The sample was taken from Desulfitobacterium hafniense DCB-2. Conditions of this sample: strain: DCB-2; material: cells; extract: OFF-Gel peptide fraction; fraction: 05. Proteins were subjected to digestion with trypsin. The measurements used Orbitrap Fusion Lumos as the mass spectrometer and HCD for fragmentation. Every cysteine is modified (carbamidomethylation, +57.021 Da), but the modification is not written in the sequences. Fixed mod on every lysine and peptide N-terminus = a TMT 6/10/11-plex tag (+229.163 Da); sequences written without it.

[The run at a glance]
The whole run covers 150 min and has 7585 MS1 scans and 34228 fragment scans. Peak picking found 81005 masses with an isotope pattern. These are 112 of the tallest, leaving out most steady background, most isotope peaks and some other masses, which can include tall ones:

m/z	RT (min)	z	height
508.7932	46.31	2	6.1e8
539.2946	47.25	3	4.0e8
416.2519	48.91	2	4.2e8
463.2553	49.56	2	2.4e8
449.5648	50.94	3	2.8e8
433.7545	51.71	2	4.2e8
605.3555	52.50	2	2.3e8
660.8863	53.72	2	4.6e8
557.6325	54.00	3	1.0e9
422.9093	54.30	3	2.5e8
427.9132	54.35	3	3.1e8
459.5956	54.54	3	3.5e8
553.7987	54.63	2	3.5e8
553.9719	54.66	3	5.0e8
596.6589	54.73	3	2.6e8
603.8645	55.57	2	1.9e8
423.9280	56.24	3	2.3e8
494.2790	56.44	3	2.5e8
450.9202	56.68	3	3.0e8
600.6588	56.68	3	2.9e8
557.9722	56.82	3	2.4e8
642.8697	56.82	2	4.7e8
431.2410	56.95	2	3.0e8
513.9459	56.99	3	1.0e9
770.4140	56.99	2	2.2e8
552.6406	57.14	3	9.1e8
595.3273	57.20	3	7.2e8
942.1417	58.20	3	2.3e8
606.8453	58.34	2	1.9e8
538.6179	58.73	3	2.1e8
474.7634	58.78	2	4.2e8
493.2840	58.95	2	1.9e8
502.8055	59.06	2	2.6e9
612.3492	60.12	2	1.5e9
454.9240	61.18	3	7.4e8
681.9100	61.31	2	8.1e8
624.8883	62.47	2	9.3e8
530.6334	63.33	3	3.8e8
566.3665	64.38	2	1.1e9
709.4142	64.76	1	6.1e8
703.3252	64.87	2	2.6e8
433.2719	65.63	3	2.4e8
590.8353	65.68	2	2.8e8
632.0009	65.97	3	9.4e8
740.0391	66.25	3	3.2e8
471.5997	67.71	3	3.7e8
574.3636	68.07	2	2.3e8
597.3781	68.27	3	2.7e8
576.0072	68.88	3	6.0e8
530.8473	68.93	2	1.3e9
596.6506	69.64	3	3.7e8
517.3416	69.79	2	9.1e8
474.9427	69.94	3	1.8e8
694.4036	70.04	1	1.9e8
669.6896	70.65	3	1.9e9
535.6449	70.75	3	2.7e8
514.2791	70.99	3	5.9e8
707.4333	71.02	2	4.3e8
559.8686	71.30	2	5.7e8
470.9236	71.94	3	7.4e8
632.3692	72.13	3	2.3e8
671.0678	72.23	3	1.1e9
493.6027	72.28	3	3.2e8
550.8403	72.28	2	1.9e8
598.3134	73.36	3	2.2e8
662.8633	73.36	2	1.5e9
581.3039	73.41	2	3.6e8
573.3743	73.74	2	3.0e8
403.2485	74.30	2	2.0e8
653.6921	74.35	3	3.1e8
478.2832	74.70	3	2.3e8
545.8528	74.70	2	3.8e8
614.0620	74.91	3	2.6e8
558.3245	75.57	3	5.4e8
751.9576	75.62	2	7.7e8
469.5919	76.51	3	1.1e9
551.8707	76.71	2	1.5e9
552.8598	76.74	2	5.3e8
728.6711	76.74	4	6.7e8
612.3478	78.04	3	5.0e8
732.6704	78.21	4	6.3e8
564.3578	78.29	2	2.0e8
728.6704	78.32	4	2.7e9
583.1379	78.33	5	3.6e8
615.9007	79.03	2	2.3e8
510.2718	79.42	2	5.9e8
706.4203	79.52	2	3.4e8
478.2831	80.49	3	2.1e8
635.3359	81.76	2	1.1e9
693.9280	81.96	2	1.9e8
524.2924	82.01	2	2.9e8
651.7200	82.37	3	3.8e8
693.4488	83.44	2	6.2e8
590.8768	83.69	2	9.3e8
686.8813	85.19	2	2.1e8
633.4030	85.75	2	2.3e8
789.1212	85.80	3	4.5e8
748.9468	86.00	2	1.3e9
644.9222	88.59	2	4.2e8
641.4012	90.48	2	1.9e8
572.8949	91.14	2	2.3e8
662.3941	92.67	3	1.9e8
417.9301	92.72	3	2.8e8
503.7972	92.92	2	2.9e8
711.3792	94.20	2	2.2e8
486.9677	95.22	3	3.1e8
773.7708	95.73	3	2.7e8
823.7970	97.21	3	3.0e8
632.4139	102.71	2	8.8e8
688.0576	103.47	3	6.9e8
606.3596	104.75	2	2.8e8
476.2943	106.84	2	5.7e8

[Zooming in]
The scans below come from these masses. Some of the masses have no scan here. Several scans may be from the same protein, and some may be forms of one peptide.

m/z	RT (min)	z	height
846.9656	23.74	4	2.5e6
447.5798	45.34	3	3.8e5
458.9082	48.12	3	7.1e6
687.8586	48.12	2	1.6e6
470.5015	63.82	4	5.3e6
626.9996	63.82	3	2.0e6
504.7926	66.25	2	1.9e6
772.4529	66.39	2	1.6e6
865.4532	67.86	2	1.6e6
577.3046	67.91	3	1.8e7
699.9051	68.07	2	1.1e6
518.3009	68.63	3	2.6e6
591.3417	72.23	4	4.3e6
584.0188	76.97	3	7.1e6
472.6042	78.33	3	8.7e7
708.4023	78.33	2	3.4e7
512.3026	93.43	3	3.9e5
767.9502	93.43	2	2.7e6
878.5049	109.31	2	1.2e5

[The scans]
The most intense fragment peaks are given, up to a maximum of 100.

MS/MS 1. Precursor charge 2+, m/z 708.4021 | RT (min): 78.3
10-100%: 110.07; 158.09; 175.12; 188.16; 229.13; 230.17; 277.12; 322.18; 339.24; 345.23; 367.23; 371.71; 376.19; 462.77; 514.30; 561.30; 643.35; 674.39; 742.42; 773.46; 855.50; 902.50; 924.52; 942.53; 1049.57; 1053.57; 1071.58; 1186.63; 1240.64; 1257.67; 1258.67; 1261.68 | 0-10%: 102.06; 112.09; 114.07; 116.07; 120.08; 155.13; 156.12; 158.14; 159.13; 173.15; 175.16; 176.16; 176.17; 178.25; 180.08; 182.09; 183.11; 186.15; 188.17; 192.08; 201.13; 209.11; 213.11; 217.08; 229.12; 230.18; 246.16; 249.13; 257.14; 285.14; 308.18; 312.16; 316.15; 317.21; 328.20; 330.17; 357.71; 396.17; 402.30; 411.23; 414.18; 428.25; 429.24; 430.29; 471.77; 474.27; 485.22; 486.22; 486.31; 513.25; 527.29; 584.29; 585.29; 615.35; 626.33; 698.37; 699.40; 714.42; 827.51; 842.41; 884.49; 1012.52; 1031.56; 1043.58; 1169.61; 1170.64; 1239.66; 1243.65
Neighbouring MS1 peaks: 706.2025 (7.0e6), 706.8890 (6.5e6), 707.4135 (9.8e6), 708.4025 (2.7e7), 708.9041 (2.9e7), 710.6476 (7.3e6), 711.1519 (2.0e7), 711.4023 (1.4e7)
Best candidate: HFEVLSEVAR
Posterior probability: 0.99
Fragment ions: 230.17 (cleaved tag); 1049.57 (y9); 643.35 (b3); 175.12 (y1); 367.23 (b1); 742.42 (b4); 773.46 (y7); 902.50 (y8); 345.23 (y3); 339.24 (a1); 1071.58 (b7); 855.50 (b5); 277.12 (internal FE); 514.30 (b2); 158.09 (y1-NH3); 229.13 (y2-NH3); 376.19 (internal FEV); 674.39 (y6); 1053.57 (b7-H2O); 110.07 (imm H); 462.77 (b6-H2O^2); 942.53 (b6); 924.52 (b6-H2O); 561.30 (y5); 615.35 (a3); 217.08 (internal SE); 714.42 (a4); 246.16 (y2); 316.15 (internal SEV); 328.20 (y3-NH3); 1043.58 (a7); 201.13 (internal LS); 486.31 (a2); 312.16 (internal LSE-H2O); 474.27 (y4); 1170.64 (b8); 1031.56 (y9-H2O); 330.17 (internal LSE); 429.24 (internal EVLS); 249.13 (internal FE-CO); 183.11 (internal LS-H2O); 229.12 (internal EV); 527.29 (b7-H2O^2); 112.09 (imm R-NH3); 120.08 (imm F); 884.49 (y8-H2O); 471.77 (b6^2); 428.25 (b5^2); 827.51 (a5); 699.40 (precursor-H2O^2); 102.06 (imm E)

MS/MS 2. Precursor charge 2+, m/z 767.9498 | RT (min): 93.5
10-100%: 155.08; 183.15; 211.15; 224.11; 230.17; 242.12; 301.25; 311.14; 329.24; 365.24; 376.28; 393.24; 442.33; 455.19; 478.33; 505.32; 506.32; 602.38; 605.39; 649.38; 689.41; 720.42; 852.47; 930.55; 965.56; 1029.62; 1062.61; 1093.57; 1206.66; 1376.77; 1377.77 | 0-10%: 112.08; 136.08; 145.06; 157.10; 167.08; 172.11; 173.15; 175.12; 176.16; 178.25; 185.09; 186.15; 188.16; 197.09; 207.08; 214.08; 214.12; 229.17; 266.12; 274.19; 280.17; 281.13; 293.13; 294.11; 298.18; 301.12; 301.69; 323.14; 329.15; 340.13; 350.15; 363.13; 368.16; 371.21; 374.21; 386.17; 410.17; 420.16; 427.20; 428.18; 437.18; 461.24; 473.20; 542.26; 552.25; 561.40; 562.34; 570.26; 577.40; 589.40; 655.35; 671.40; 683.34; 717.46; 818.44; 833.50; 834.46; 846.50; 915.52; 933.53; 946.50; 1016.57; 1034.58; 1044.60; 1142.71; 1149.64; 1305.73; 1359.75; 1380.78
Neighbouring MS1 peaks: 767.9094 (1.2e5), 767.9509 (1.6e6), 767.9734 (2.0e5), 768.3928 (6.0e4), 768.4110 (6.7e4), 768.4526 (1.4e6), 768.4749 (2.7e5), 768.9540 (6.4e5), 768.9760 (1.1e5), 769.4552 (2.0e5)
Best candidate: VLFQESTLNVR
Posterior probability: 0.90
Fragment ions: 230.17 (cleaved tag); 1206.66 (y10); 329.24 (b1); 1093.57 (y9); 301.25 (a1); 442.33 (b2); 717.46 (b4); 589.40 (b3); 175.12 (y1); 846.50 (b5); 946.50 (y8); 933.53 (b6); 1016.57 (b7-H2O); 1034.58 (b7); 371.21 (y3-NH3); 274.19 (y2); 561.40 (a3); 915.52 (b6-H2O); 818.44 (y7)

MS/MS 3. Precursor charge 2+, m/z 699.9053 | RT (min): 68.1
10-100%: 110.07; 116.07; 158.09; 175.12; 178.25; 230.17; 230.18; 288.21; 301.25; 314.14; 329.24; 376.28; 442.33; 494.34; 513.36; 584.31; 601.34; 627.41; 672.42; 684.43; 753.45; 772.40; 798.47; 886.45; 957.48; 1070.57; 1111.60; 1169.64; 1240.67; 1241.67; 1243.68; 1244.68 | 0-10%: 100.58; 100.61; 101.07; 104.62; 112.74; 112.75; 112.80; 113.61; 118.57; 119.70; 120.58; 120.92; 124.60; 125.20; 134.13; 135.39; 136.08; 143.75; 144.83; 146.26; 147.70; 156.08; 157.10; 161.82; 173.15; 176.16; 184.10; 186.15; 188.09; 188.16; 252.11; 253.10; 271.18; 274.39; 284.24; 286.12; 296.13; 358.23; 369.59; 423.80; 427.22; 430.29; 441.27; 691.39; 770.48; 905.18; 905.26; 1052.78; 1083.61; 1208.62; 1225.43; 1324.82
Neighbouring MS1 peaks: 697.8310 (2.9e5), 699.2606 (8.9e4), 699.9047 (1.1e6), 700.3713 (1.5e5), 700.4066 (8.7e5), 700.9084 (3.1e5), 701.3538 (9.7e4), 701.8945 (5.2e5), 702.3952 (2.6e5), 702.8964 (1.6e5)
Best candidate: VIANGNPSEIR
Posterior probability: 0.99
Fragment ions: 230.17 (cleaved tag); 1070.57 (y10); 329.24 (b1); 288.21 (y2); 175.12 (y1); 798.47 (b6); 301.25 (a1); 957.48 (y9); 442.33 (b2); 513.36 (b3); 601.34 (y5); 684.43 (b5); 886.45 (y8); 627.41 (b4); 314.14 (internal PSE); 584.31 (y5-NH3); 1111.60 (b9); 158.09 (y1-NH3); 772.40 (y7); 271.18 (y2-NH3); 1083.61 (a9); 770.48 (a6); 296.13 (internal PSE-H2O); 691.39 (precursor-NH3^2); 427.22 (internal PSEI); 286.12 (internal NGN)

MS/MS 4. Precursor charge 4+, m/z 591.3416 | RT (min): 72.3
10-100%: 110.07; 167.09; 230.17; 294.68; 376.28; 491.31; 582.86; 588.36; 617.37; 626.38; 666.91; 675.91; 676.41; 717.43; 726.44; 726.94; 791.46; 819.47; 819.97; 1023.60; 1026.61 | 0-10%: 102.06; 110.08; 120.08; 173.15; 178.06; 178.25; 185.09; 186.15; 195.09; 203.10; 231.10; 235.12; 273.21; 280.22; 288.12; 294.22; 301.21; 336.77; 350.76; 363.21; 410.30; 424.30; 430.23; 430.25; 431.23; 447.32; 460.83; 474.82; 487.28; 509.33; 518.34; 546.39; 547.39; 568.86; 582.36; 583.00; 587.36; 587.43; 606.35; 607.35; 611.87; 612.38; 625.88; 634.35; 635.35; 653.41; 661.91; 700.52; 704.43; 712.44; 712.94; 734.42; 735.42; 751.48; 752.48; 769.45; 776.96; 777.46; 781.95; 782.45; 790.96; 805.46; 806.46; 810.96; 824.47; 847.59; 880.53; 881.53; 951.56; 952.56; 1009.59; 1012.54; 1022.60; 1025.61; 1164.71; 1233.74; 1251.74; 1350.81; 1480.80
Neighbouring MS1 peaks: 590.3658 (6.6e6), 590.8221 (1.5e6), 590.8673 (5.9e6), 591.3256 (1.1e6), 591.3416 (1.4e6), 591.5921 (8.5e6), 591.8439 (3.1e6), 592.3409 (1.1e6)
Best candidate: KLFTSESVTEGHPDK
Posterior probability: 0.99
Fragment ions: 588.36 (y3); 110.07 (imm H); 626.38 (b7^2); 376.28 (y1); 582.86 (b6^2); 230.17 (cleaved tag); 491.31 (y2); 717.43 (b9-H2O^2); 819.97 (b11^2 iso1); 676.41 (b8^2 iso1); 675.91 (b8^2); 726.94 (b9^2 iso1); 726.44 (b9^2); 617.37 (b7-H2O^2); 167.09 (internal GH-CO); 819.47 (b11^2); 294.68 (y3^2); 666.91 (b8-H2O^2); 791.46 (b10^2 iso1); 782.45 (y5); 790.96 (b10^2); 195.09 (internal GH); 1251.74 (b7); 518.34 (b5^2); 474.82 (b4^2); 1164.71 (b6); 424.30 (b3^2); 781.95 (b10-H2O^2); 288.12 (internal TEG); 231.10 (internal TE); 350.76 (b2^2); 587.43 (b1); 294.22 (b1^2); 363.21 (y4^2); 847.59 (b3); 102.06 (imm E); 700.52 (b2); 1350.81 (b8); 509.33 (b5-H2O^2); 1012.54 (y7); 1233.74 (b7-H2O); 235.12 (internal HP); 203.10 (internal TE-CO); 120.08 (imm F)

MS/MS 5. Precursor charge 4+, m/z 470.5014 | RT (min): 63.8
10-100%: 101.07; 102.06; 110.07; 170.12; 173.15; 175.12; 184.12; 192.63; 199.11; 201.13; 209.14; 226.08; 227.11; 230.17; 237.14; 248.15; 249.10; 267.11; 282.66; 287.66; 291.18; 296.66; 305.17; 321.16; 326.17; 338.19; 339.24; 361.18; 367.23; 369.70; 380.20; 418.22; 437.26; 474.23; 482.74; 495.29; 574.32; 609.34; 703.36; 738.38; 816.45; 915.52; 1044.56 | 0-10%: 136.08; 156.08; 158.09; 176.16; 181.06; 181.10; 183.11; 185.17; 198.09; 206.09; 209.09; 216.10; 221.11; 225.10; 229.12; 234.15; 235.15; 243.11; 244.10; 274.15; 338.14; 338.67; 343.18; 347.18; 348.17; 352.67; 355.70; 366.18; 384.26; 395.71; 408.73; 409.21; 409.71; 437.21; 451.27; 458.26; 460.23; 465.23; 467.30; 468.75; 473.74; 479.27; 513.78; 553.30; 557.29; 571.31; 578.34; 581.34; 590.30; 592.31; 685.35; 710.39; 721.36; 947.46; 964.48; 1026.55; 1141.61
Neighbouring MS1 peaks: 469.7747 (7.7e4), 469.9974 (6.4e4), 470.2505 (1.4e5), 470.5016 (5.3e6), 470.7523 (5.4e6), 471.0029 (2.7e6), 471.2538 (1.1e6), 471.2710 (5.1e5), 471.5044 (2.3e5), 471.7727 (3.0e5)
Best candidate: HQNEPEVLEHVYR
Posterior probability: 0.99
Fragment ions: 367.23 (b1); 574.32 (y4); 227.11 (internal EP); 703.36 (y5); 816.45 (y6); 437.26 (y3); 230.17 (cleaved tag); 305.17 (b3^2); 110.07 (imm H); 338.19 (y2); 199.11 (internal EP-CO); 915.52 (y7); 248.15 (b2^2); 495.29 (b2); 175.12 (y1); 287.66 (y4^2); 339.24 (a1); 1044.56 (y8); 326.17 (internal PEV); 738.38 (b4); 369.70 (b4^2); 361.18 (b4-NH3^2); 609.34 (b3); 296.66 (b3-NH3^2); 184.12 (b1^2); 474.23 (b6-NH3^2); 482.74 (b6^2); 102.06 (imm E); 237.14 (internal HV); 267.11 (internal EH); 101.07 (imm Q); 209.14 (internal HV-CO); 226.08 (internal NE-H2O); 418.22 (b5^2); 380.20 (internal LEH); 321.16 (y2-NH3); 201.13 (internal EV-CO); 249.10 (internal EH-H2O); 685.35 (y5-H2O); 366.18 (internal EHV); 409.71 (b5-NH3^2); 479.27 (internal VLEH); 710.39 (a4); 557.29 (y4-NH3); 513.78 (y8-H2O^2); 721.36 (b4-NH3); 408.73 (y6^2); 964.48 (b6); 136.08 (imm Y); 571.31 (y9^2); 209.09 (internal EP-H2O); 343.18 (y5-H2O^2); 1141.61 (y9); 458.26 (y7^2); 229.12 (internal EV); 1026.55 (y8-H2O); 158.09 (y1-NH3); 348.17 (internal EHV-H2O); 581.34 (a3); 473.74 (b6-H2O^2); 216.10 (internal NE-CO); 467.30 (a2); 947.46 (b6-NH3); 243.11 (internal QN); 592.31 (b3-NH3); 244.10 (internal NE); 409.21 (b5-H2O^2)

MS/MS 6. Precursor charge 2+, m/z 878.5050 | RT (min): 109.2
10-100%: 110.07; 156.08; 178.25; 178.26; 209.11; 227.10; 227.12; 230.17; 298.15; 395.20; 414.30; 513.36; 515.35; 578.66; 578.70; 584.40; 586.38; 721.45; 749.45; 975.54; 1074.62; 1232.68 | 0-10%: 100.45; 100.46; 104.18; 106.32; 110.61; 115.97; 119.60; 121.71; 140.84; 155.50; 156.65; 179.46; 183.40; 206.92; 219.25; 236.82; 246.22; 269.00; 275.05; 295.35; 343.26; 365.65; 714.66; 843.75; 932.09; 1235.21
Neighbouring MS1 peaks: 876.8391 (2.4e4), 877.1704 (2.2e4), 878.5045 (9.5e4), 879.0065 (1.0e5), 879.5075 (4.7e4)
Best candidate: LTAAYPEVSAIIAAH
Posterior probability: 0.98
Fragment ions: 749.45 (b5); 156.08 (y1); 975.54 (b7); 586.38 (b4); 230.17 (cleaved tag); 227.10 (internal PE); 110.07 (imm H); 1232.68 (b10); 515.35 (b3); 1074.62 (b8); 227.12 (y2); 298.15 (y3); 721.45 (a5); 209.11 (y2-H2O); 343.26 (b1)

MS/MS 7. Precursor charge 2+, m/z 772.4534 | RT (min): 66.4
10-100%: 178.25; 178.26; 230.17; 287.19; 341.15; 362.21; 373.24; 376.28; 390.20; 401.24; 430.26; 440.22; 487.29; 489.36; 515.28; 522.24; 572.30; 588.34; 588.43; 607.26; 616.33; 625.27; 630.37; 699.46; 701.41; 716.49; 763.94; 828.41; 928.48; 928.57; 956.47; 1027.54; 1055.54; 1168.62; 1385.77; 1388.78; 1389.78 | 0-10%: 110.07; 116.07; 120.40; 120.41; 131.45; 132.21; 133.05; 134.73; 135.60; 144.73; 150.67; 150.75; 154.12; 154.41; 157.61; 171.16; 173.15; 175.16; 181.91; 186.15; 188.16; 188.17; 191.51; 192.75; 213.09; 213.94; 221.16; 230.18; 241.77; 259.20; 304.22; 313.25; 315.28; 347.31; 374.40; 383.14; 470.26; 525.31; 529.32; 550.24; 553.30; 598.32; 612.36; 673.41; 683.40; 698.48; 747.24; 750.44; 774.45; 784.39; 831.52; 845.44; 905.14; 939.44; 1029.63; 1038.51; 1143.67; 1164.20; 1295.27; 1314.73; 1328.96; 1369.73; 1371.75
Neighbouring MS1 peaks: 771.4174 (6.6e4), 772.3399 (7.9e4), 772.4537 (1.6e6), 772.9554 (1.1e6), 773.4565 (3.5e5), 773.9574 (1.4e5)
Best candidate: GNNTPDQVIK
Posterior probability: 0.99
Fragment ions: 230.17 (cleaved tag); 828.41 (b6); 928.57 (y6); 616.33 (b4); 376.28 (y1); 489.36 (y2); 515.28 (b3); 588.34 (a4); 956.47 (b7); 716.49 (y4); 401.24 (b2); 1055.54 (b8); 341.15 (internal PDQ); 1168.62 (b9); 487.29 (a3); 1027.54 (a8); 699.46 (y4-NH3); 588.43 (y3); 928.48 (a7); 287.19 (b1); 763.94 (precursor-NH3^2); 440.22 (internal PDQV); 373.24 (a2); 598.32 (b4-H2O); 831.52 (y5); 259.20 (a1); 939.44 (b7-NH3); 1029.63 (y7); 1038.51 (b8-NH3); 1143.67 (y8); 553.30 (internal PDQVI); 213.09 (internal PD); 698.48 (y4-H2O)

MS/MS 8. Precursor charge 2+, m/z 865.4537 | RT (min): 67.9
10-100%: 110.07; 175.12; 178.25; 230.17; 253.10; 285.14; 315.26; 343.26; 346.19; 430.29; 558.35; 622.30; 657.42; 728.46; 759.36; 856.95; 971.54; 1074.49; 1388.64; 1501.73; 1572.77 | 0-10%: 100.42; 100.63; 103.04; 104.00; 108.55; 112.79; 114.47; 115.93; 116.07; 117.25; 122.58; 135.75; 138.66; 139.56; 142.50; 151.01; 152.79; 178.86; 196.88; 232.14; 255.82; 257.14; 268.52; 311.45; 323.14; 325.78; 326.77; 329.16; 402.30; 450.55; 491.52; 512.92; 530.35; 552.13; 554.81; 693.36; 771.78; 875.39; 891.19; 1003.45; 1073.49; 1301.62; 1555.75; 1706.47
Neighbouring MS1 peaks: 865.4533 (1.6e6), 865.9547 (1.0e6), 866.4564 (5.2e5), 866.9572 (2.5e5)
Best candidate: LSQVAQDHFENGR
Posterior probability: 0.99
Fragment ions: 230.17 (cleaved tag); 759.36 (y6); 971.54 (b7); 110.07 (imm H); 558.35 (b3); 343.26 (b1); 657.42 (b4); 315.26 (a1); 346.19 (y3); 728.46 (b5); 430.29 (b2); 622.30 (y5); 856.95 (precursor-NH3^2); 175.12 (y1); 253.10 (internal DH); 285.14 (internal HF); 1073.49 (y9); 530.35 (a3); 402.30 (a2); 257.14 (internal HF-CO); 329.16 (y3-NH3); 232.14 (y2); 554.81 (b8^2)

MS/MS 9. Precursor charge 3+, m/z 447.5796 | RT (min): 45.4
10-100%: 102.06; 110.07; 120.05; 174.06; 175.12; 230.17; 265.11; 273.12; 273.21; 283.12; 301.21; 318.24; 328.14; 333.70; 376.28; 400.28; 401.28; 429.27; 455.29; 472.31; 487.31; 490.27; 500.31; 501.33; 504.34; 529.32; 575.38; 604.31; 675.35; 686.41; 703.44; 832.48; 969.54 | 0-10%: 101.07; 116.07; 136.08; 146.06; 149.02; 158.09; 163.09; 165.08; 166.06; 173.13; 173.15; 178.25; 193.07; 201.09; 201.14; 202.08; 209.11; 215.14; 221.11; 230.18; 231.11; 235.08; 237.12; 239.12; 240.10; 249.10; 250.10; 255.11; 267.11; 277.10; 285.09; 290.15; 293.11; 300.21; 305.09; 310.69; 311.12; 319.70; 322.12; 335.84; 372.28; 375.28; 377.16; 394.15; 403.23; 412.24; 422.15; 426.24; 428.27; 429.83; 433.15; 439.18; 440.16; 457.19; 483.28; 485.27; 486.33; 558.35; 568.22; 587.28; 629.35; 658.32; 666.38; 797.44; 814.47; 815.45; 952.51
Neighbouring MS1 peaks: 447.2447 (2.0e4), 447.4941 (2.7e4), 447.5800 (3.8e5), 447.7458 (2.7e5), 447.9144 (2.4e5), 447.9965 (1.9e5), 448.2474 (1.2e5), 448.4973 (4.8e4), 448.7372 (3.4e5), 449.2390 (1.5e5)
Best candidate: unassigned

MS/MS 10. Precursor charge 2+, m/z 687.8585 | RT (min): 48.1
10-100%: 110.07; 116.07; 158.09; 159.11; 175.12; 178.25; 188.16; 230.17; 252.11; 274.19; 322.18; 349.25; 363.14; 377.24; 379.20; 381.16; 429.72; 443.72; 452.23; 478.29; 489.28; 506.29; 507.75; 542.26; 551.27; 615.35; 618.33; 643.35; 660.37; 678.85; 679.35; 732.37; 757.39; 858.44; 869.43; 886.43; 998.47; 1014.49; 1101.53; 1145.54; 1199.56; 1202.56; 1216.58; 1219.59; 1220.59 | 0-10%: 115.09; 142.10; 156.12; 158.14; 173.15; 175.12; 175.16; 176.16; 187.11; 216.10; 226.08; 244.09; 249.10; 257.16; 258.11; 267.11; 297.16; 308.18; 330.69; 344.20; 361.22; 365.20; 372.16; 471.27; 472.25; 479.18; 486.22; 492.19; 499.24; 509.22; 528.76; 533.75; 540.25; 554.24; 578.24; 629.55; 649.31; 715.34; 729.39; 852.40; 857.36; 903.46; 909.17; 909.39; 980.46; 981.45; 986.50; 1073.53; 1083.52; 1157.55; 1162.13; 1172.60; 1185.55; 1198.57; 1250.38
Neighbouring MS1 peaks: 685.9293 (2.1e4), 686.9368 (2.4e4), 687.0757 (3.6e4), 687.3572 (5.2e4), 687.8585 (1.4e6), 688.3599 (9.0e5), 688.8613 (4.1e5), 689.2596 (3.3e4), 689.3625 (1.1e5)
Best candidate: FEHNEQSVR
Posterior probability: 0.99
Fragment ions: 230.17 (cleaved tag); 869.43 (y7); 175.12 (y1); 506.29 (b2); 443.72 (b5^2); 489.28 (y4); 886.43 (b5); 643.35 (b3); 998.47 (y8); 379.20 (b4^2); 377.24 (b1); 757.39 (b4); 110.07 (imm H); 349.25 (a1); 507.75 (b6^2); 478.29 (a2); 732.37 (y6); 542.26 (b7-H2O^2); 158.09 (y1-NH3); 615.35 (a3); 1014.49 (b6); 679.35 (precursor-NH3^2); 858.44 (a5); 381.16 (internal EHN); 252.11 (internal HN); 678.85 (precursor-H2O^2); 363.14 (internal EHN-H2O); 618.33 (y5); 274.19 (y2); 551.27 (b7^2); 159.11 (internal SV-CO); 1101.53 (b7); 715.34 (y6-NH3); 980.46 (y8-H2O); 729.39 (a4); 1073.53 (a7); 257.16 (y2-NH3); 852.40 (y7-NH3); 1083.52 (b7-H2O); 249.10 (internal EH-H2O); 187.11 (internal SV); 361.22 (y3); 499.24 (b6-NH3^2); 267.11 (internal EH); 472.25 (y4-NH3); 372.16 (internal NEQ); 471.27 (y4-H2O); 344.20 (y3-NH3); 986.50 (a6); 509.22 (internal HNEQ); 244.09 (internal NE); 216.10 (internal QS); 981.45 (y8-NH3); 226.08 (internal NE-H2O); 258.11 (internal EQ)

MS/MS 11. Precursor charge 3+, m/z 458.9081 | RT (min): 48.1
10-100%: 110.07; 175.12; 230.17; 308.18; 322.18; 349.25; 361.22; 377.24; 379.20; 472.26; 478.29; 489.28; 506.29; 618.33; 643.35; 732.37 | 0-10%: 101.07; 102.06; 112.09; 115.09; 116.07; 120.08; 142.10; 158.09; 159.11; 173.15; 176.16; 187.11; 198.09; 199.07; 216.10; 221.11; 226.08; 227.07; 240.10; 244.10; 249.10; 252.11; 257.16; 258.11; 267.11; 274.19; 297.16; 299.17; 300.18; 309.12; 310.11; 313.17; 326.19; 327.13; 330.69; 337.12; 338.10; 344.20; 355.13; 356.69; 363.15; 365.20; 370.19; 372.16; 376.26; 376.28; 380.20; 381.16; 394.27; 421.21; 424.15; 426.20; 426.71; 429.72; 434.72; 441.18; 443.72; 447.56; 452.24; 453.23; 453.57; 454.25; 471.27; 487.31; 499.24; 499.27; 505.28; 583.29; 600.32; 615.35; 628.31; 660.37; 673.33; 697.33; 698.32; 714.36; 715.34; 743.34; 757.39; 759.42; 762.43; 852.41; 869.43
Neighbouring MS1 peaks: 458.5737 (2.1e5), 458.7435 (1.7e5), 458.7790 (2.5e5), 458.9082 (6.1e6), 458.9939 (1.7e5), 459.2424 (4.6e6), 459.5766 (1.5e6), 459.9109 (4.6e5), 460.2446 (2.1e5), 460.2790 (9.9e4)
The same neutral mass as scan 10, at another charge and at about the same time. Recurring here: scan 10's b5^2, y1, y2, y3, y4, y5, y6 and y7.
Best candidate: FEHNEQSVR
Posterior probability: 0.99
Fragment ions: 506.29 (b2); 110.07 (imm H); 478.29 (a2); 377.24 (b1); 175.12 (y1); 732.37 (y6); 489.28 (y4); 322.18 (b3^2); 230.17 (cleaved tag); 361.22 (y3); 618.33 (y5); 643.35 (b3); 379.20 (b4^2); 349.25 (a1); 472.26 (y4-NH3); 715.34 (y6-NH3); 600.32 (y5-H2O); 443.72 (b5^2); 158.09 (y1-NH3); 615.35 (a3); 274.19 (y2); 159.11 (internal SV-CO); 257.16 (y2-NH3); 471.27 (y4-H2O); 216.10 (internal QS); 120.08 (imm F); 344.20 (y3-NH3); 102.06 (imm E); 313.17 (b3-H2O^2); 240.10 (internal EQ-H2O); 187.11 (internal SV); 244.10 (internal NE); 267.11 (internal EH); 453.57 (precursor-NH3^3 iso1); 249.10 (internal EH-H2O); 434.72 (b5-H2O^2); 252.11 (internal HN); 198.09 (internal QS-H2O); 499.24 (b6-NH3^2); 226.08 (internal NE-H2O); 869.43 (y7); 426.71 (y7-NH3^2); 757.39 (b4); 453.23 (precursor-NH3^3); 372.16 (internal NEQ); 714.36 (y6-H2O); 112.09 (imm R-NH3); 101.07 (imm Q); 370.19 (b4-H2O^2); 381.16 (internal EHN); 852.41 (y7-NH3); 258.11 (internal EQ); 363.15 (internal EHN-H2O)

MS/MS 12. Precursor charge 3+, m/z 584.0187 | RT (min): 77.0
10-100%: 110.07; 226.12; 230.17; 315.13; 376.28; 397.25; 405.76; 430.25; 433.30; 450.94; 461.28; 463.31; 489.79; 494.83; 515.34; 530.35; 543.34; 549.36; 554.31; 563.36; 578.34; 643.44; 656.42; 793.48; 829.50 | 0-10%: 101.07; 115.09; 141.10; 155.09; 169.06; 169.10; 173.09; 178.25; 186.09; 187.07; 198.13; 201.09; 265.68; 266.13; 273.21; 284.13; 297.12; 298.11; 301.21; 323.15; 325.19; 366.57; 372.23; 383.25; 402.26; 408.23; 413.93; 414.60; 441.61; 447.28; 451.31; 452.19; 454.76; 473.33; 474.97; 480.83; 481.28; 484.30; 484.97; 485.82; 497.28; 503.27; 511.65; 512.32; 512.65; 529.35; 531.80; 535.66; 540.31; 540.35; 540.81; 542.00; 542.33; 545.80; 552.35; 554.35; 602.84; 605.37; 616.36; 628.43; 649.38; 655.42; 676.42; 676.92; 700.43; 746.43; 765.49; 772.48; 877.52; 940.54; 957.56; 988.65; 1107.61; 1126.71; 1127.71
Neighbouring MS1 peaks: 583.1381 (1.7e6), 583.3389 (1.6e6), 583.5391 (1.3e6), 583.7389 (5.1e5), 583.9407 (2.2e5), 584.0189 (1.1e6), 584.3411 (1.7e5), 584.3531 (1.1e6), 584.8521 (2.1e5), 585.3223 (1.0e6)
Best candidate: AELIHQGELPGK
Posterior probability: 0.99
Fragment ions: 530.35 (y3); 656.42 (b4); 543.34 (b3); 110.07 (imm H); 430.25 (b2); 433.30 (y2); 376.28 (y1); 230.17 (cleaved tag); 829.50 (y6); 793.48 (b5); 554.31 (b8^2); 643.44 (y4); 397.25 (b5^2); 489.79 (b7^2); 461.28 (b6^2); 578.34 (precursor-NH3^3); 315.13 (internal QGE); 515.34 (a3); 628.43 (a4); 265.68 (y3^2); 266.13 (internal HQ); 545.80 (b8-NH3^2); 765.49 (a5); 101.07 (imm Q); 301.21 (b1); 957.56 (y7); 297.12 (internal QGE-H2O); 186.09 (internal QG); 402.26 (a2); 452.19 (internal HQGE); 1107.61 (b8); 940.54 (y7-NH3); 772.48 (y5); 323.15 (internal HQG); 273.21 (a1); 481.28 (b7-NH3^2); 169.06 (internal GE-H2O); 187.07 (internal GE)

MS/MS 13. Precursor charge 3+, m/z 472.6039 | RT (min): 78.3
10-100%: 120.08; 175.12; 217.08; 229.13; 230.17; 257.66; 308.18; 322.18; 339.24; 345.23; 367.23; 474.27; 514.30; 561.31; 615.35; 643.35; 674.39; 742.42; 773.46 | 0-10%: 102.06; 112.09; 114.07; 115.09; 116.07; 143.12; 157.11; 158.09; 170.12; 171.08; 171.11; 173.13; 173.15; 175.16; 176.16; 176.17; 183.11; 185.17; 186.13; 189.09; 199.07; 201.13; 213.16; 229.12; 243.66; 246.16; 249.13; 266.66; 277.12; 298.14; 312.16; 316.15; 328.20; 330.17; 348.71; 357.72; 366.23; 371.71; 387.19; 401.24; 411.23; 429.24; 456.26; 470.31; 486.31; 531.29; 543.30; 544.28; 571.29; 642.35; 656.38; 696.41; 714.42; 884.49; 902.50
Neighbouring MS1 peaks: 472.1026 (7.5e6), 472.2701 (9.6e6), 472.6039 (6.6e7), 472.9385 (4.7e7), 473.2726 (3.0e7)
The same neutral mass as scan 1, at another charge and at about the same time. The peaks in common include scan 1's y1, y2, y3, y4, y5, y6, y7 and y8.
Best candidate: HFEVLSEVAR
Posterior probability: 0.99
Fragment ions: 367.23 (b1); 643.35 (b3); 561.31 (y5); 120.08 (imm F); 322.18 (b3^2); 674.39 (y6); 514.30 (b2); 175.12 (y1); 230.17 (cleaved tag); 345.23 (y3); 217.08 (internal SE); 474.27 (y4); 229.13 (y2-NH3); 339.24 (a1); 615.35 (a3); 742.42 (b4); 773.46 (y7); 257.66 (b2^2); 316.15 (internal SEV); 158.09 (y1-NH3); 246.16 (y2); 102.06 (imm E); 486.31 (a2); 714.42 (a4); 201.13 (internal LS); 183.11 (internal LS-H2O); 328.20 (y3-NH3); 312.16 (internal LSE-H2O); 189.09 (internal SE-CO); 277.12 (internal FE); 371.71 (b4^2); 330.17 (internal LSE); 656.38 (y6-H2O); 456.26 (y4-H2O); 543.30 (y5-H2O); 185.17 (internal VL-CO); 249.13 (internal FE-CO); 171.11 (internal VA); 902.50 (y8); 429.24 (internal EVLS); 544.28 (y5-NH3); 387.19 (internal SEVA); 229.12 (internal EV); 173.13 (internal LS-CO); 213.16 (internal VL); 199.07 (internal SE-H2O); 884.49 (y8-H2O); 298.14 (internal SEV-H2O); 112.09 (imm R-NH3); 143.12 (internal VA-CO); 157.11 (y1-H2O)

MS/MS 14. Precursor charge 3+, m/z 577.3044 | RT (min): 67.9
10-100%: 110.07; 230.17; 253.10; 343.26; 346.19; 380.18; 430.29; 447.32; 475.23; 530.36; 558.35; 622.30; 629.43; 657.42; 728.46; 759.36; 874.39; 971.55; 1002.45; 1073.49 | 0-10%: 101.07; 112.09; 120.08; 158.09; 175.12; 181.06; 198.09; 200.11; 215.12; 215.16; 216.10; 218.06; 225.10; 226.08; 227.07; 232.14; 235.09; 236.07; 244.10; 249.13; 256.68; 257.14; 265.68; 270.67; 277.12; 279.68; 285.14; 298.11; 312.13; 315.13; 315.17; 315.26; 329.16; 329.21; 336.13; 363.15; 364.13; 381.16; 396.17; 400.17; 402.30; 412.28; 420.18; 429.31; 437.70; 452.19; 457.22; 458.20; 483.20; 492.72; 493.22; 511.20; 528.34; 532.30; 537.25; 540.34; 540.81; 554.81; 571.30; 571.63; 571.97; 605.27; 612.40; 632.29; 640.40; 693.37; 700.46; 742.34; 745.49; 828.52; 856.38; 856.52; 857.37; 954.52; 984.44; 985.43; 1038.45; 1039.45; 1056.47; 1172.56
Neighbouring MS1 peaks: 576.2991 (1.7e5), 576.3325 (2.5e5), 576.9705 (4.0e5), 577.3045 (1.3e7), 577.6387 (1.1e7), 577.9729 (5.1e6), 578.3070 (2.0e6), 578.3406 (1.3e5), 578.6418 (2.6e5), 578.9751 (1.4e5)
Same neutral mass as scan 8, at another charge and at about the same time. Shared peaks include scan 8's b7, b8^2, y1, y2, y3, y5, y6 and y9.
Best candidate: LSQVAQDHFENGR
Posterior probability: 0.99
Fragment ions: 558.35 (b3); 622.30 (y5); 657.42 (b4); 110.07 (imm H); 759.36 (y6); 475.23 (y4); 728.46 (b5); 971.55 (b7); 430.29 (b2); 346.19 (y3); 874.39 (y7); 343.26 (b1); 530.36 (a3); 230.17 (cleaved tag); 380.18 (y6^2); 629.43 (a4); 1073.49 (y9); 1002.45 (y8); 253.10 (internal DH); 175.12 (y1); 225.10 (internal DH-CO); 216.10 (internal SQ); 540.34 (b3-H2O); 101.07 (imm Q); 985.43 (y8-NH3); 329.16 (y3-NH3); 285.14 (internal HF); 856.52 (b6); 412.28 (b2-H2O); 315.26 (a1); 158.09 (y1-NH3); 571.97 (precursor-NH3^3 iso1); 232.14 (y2); 257.14 (internal HF-CO); 120.08 (imm F); 244.10 (internal QD); 457.22 (y4-H2O); 605.27 (y5-NH3); 554.81 (b8^2); 742.34 (y6-NH3); 200.11 (internal AQ); 493.22 (y8-NH3^2); 571.63 (precursor-NH3^3); 954.52 (b7-NH3); 400.17 (internal DHF); 315.13 (internal AQD); 215.12 (y2-NH3); 277.12 (internal FE); 1056.47 (y9-NH3); 437.70 (y7^2); 700.46 (a5); 198.09 (internal SQ-H2O); 537.25 (y9^2); 315.17 (internal SQV); 249.13 (internal FE-CO); 857.37 (y7-NH3); 402.30 (a2); 1172.56 (y10); 984.44 (y8-H2O); 452.19 (internal AQDH); 458.20 (y4-NH3); 492.72 (y8-H2O^2); 112.09 (imm R-NH3); 381.16 (internal QDH); 571.30 (precursor-H2O^3); 640.40 (b4-NH3); 828.52 (a6); 856.38 (y7-H2O)

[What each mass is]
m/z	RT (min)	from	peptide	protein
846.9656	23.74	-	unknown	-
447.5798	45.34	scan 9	unknown	-
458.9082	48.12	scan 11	FEHNEQSVR	Deoxyguanosinetriphosphate triphosphohydrolase (B8FTY4)
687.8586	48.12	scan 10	FEHNEQSVR	Deoxyguanosinetriphosphate triphosphohydrolase (B8FTY4)
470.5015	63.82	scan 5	HQNEPEVLEHVYR	Metal dependent phosphohydrolase (B8G0A1)
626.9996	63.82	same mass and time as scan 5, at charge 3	HQNEPEVLEHVYR	Metal dependent phosphohydrolase (B8G0A1)
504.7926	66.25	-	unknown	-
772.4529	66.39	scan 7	GNNTPDQVIK	Metal dependent phosphohydrolase (B8G0A1)
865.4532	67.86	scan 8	LSQVAQDHFENGR	Cytoplasmic chaperone TorD family protein (B8FXT7)
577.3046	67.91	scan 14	LSQVAQDHFENGR	Cytoplasmic chaperone TorD family protein (B8FXT7)
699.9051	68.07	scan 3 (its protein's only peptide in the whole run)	VIANGNPSEIR	ABC transporter related (B8G0I1) (rests on one peptide)
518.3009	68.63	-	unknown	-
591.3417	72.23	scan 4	KLFTSESVTEGHPDK	metK
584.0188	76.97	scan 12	AELIHQGELPGK	Deoxyguanosinetriphosphate triphosphohydrolase (B8FTY4)
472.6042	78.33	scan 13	HFEVLSEVAR	Cytoplasmic chaperone TorD family protein (B8FXT7)
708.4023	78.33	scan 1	HFEVLSEVAR	Cytoplasmic chaperone TorD family protein (B8FXT7)
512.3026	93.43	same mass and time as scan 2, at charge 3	VLFQESTLNVR	Cytoplasmic chaperone TorD family protein (B8FXT7)
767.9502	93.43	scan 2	VLFQESTLNVR	Cytoplasmic chaperone TorD family protein (B8FXT7)
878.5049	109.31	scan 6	LTAAYPEVSAIIAAH	Metal dependent phosphohydrolase (B8G0A1)

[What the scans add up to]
- Scans 1, 2, 8, 13 and 14: 3 peptides of Cytoplasmic chaperone TorD family protein (Dhaf_4691, B8FXT7). These scans cover residues 61-70, 112-122 and 153-165 of its 228 residues.
- Scans 5, 6 and 7: 3 peptides of Metal dependent phosphohydrolase (Dhaf_3139, B8G0A1). These scans cover residues 226-235, 286-300 and 343-355 of its 389 residues.
- Scans 10, 11 and 12: 2 peptides of Deoxyguanosinetriphosphate triphosphohydrolase (Dhaf_4219, B8FTY4). These scans cover residues 130-138 and 196-207 of its 329 residues.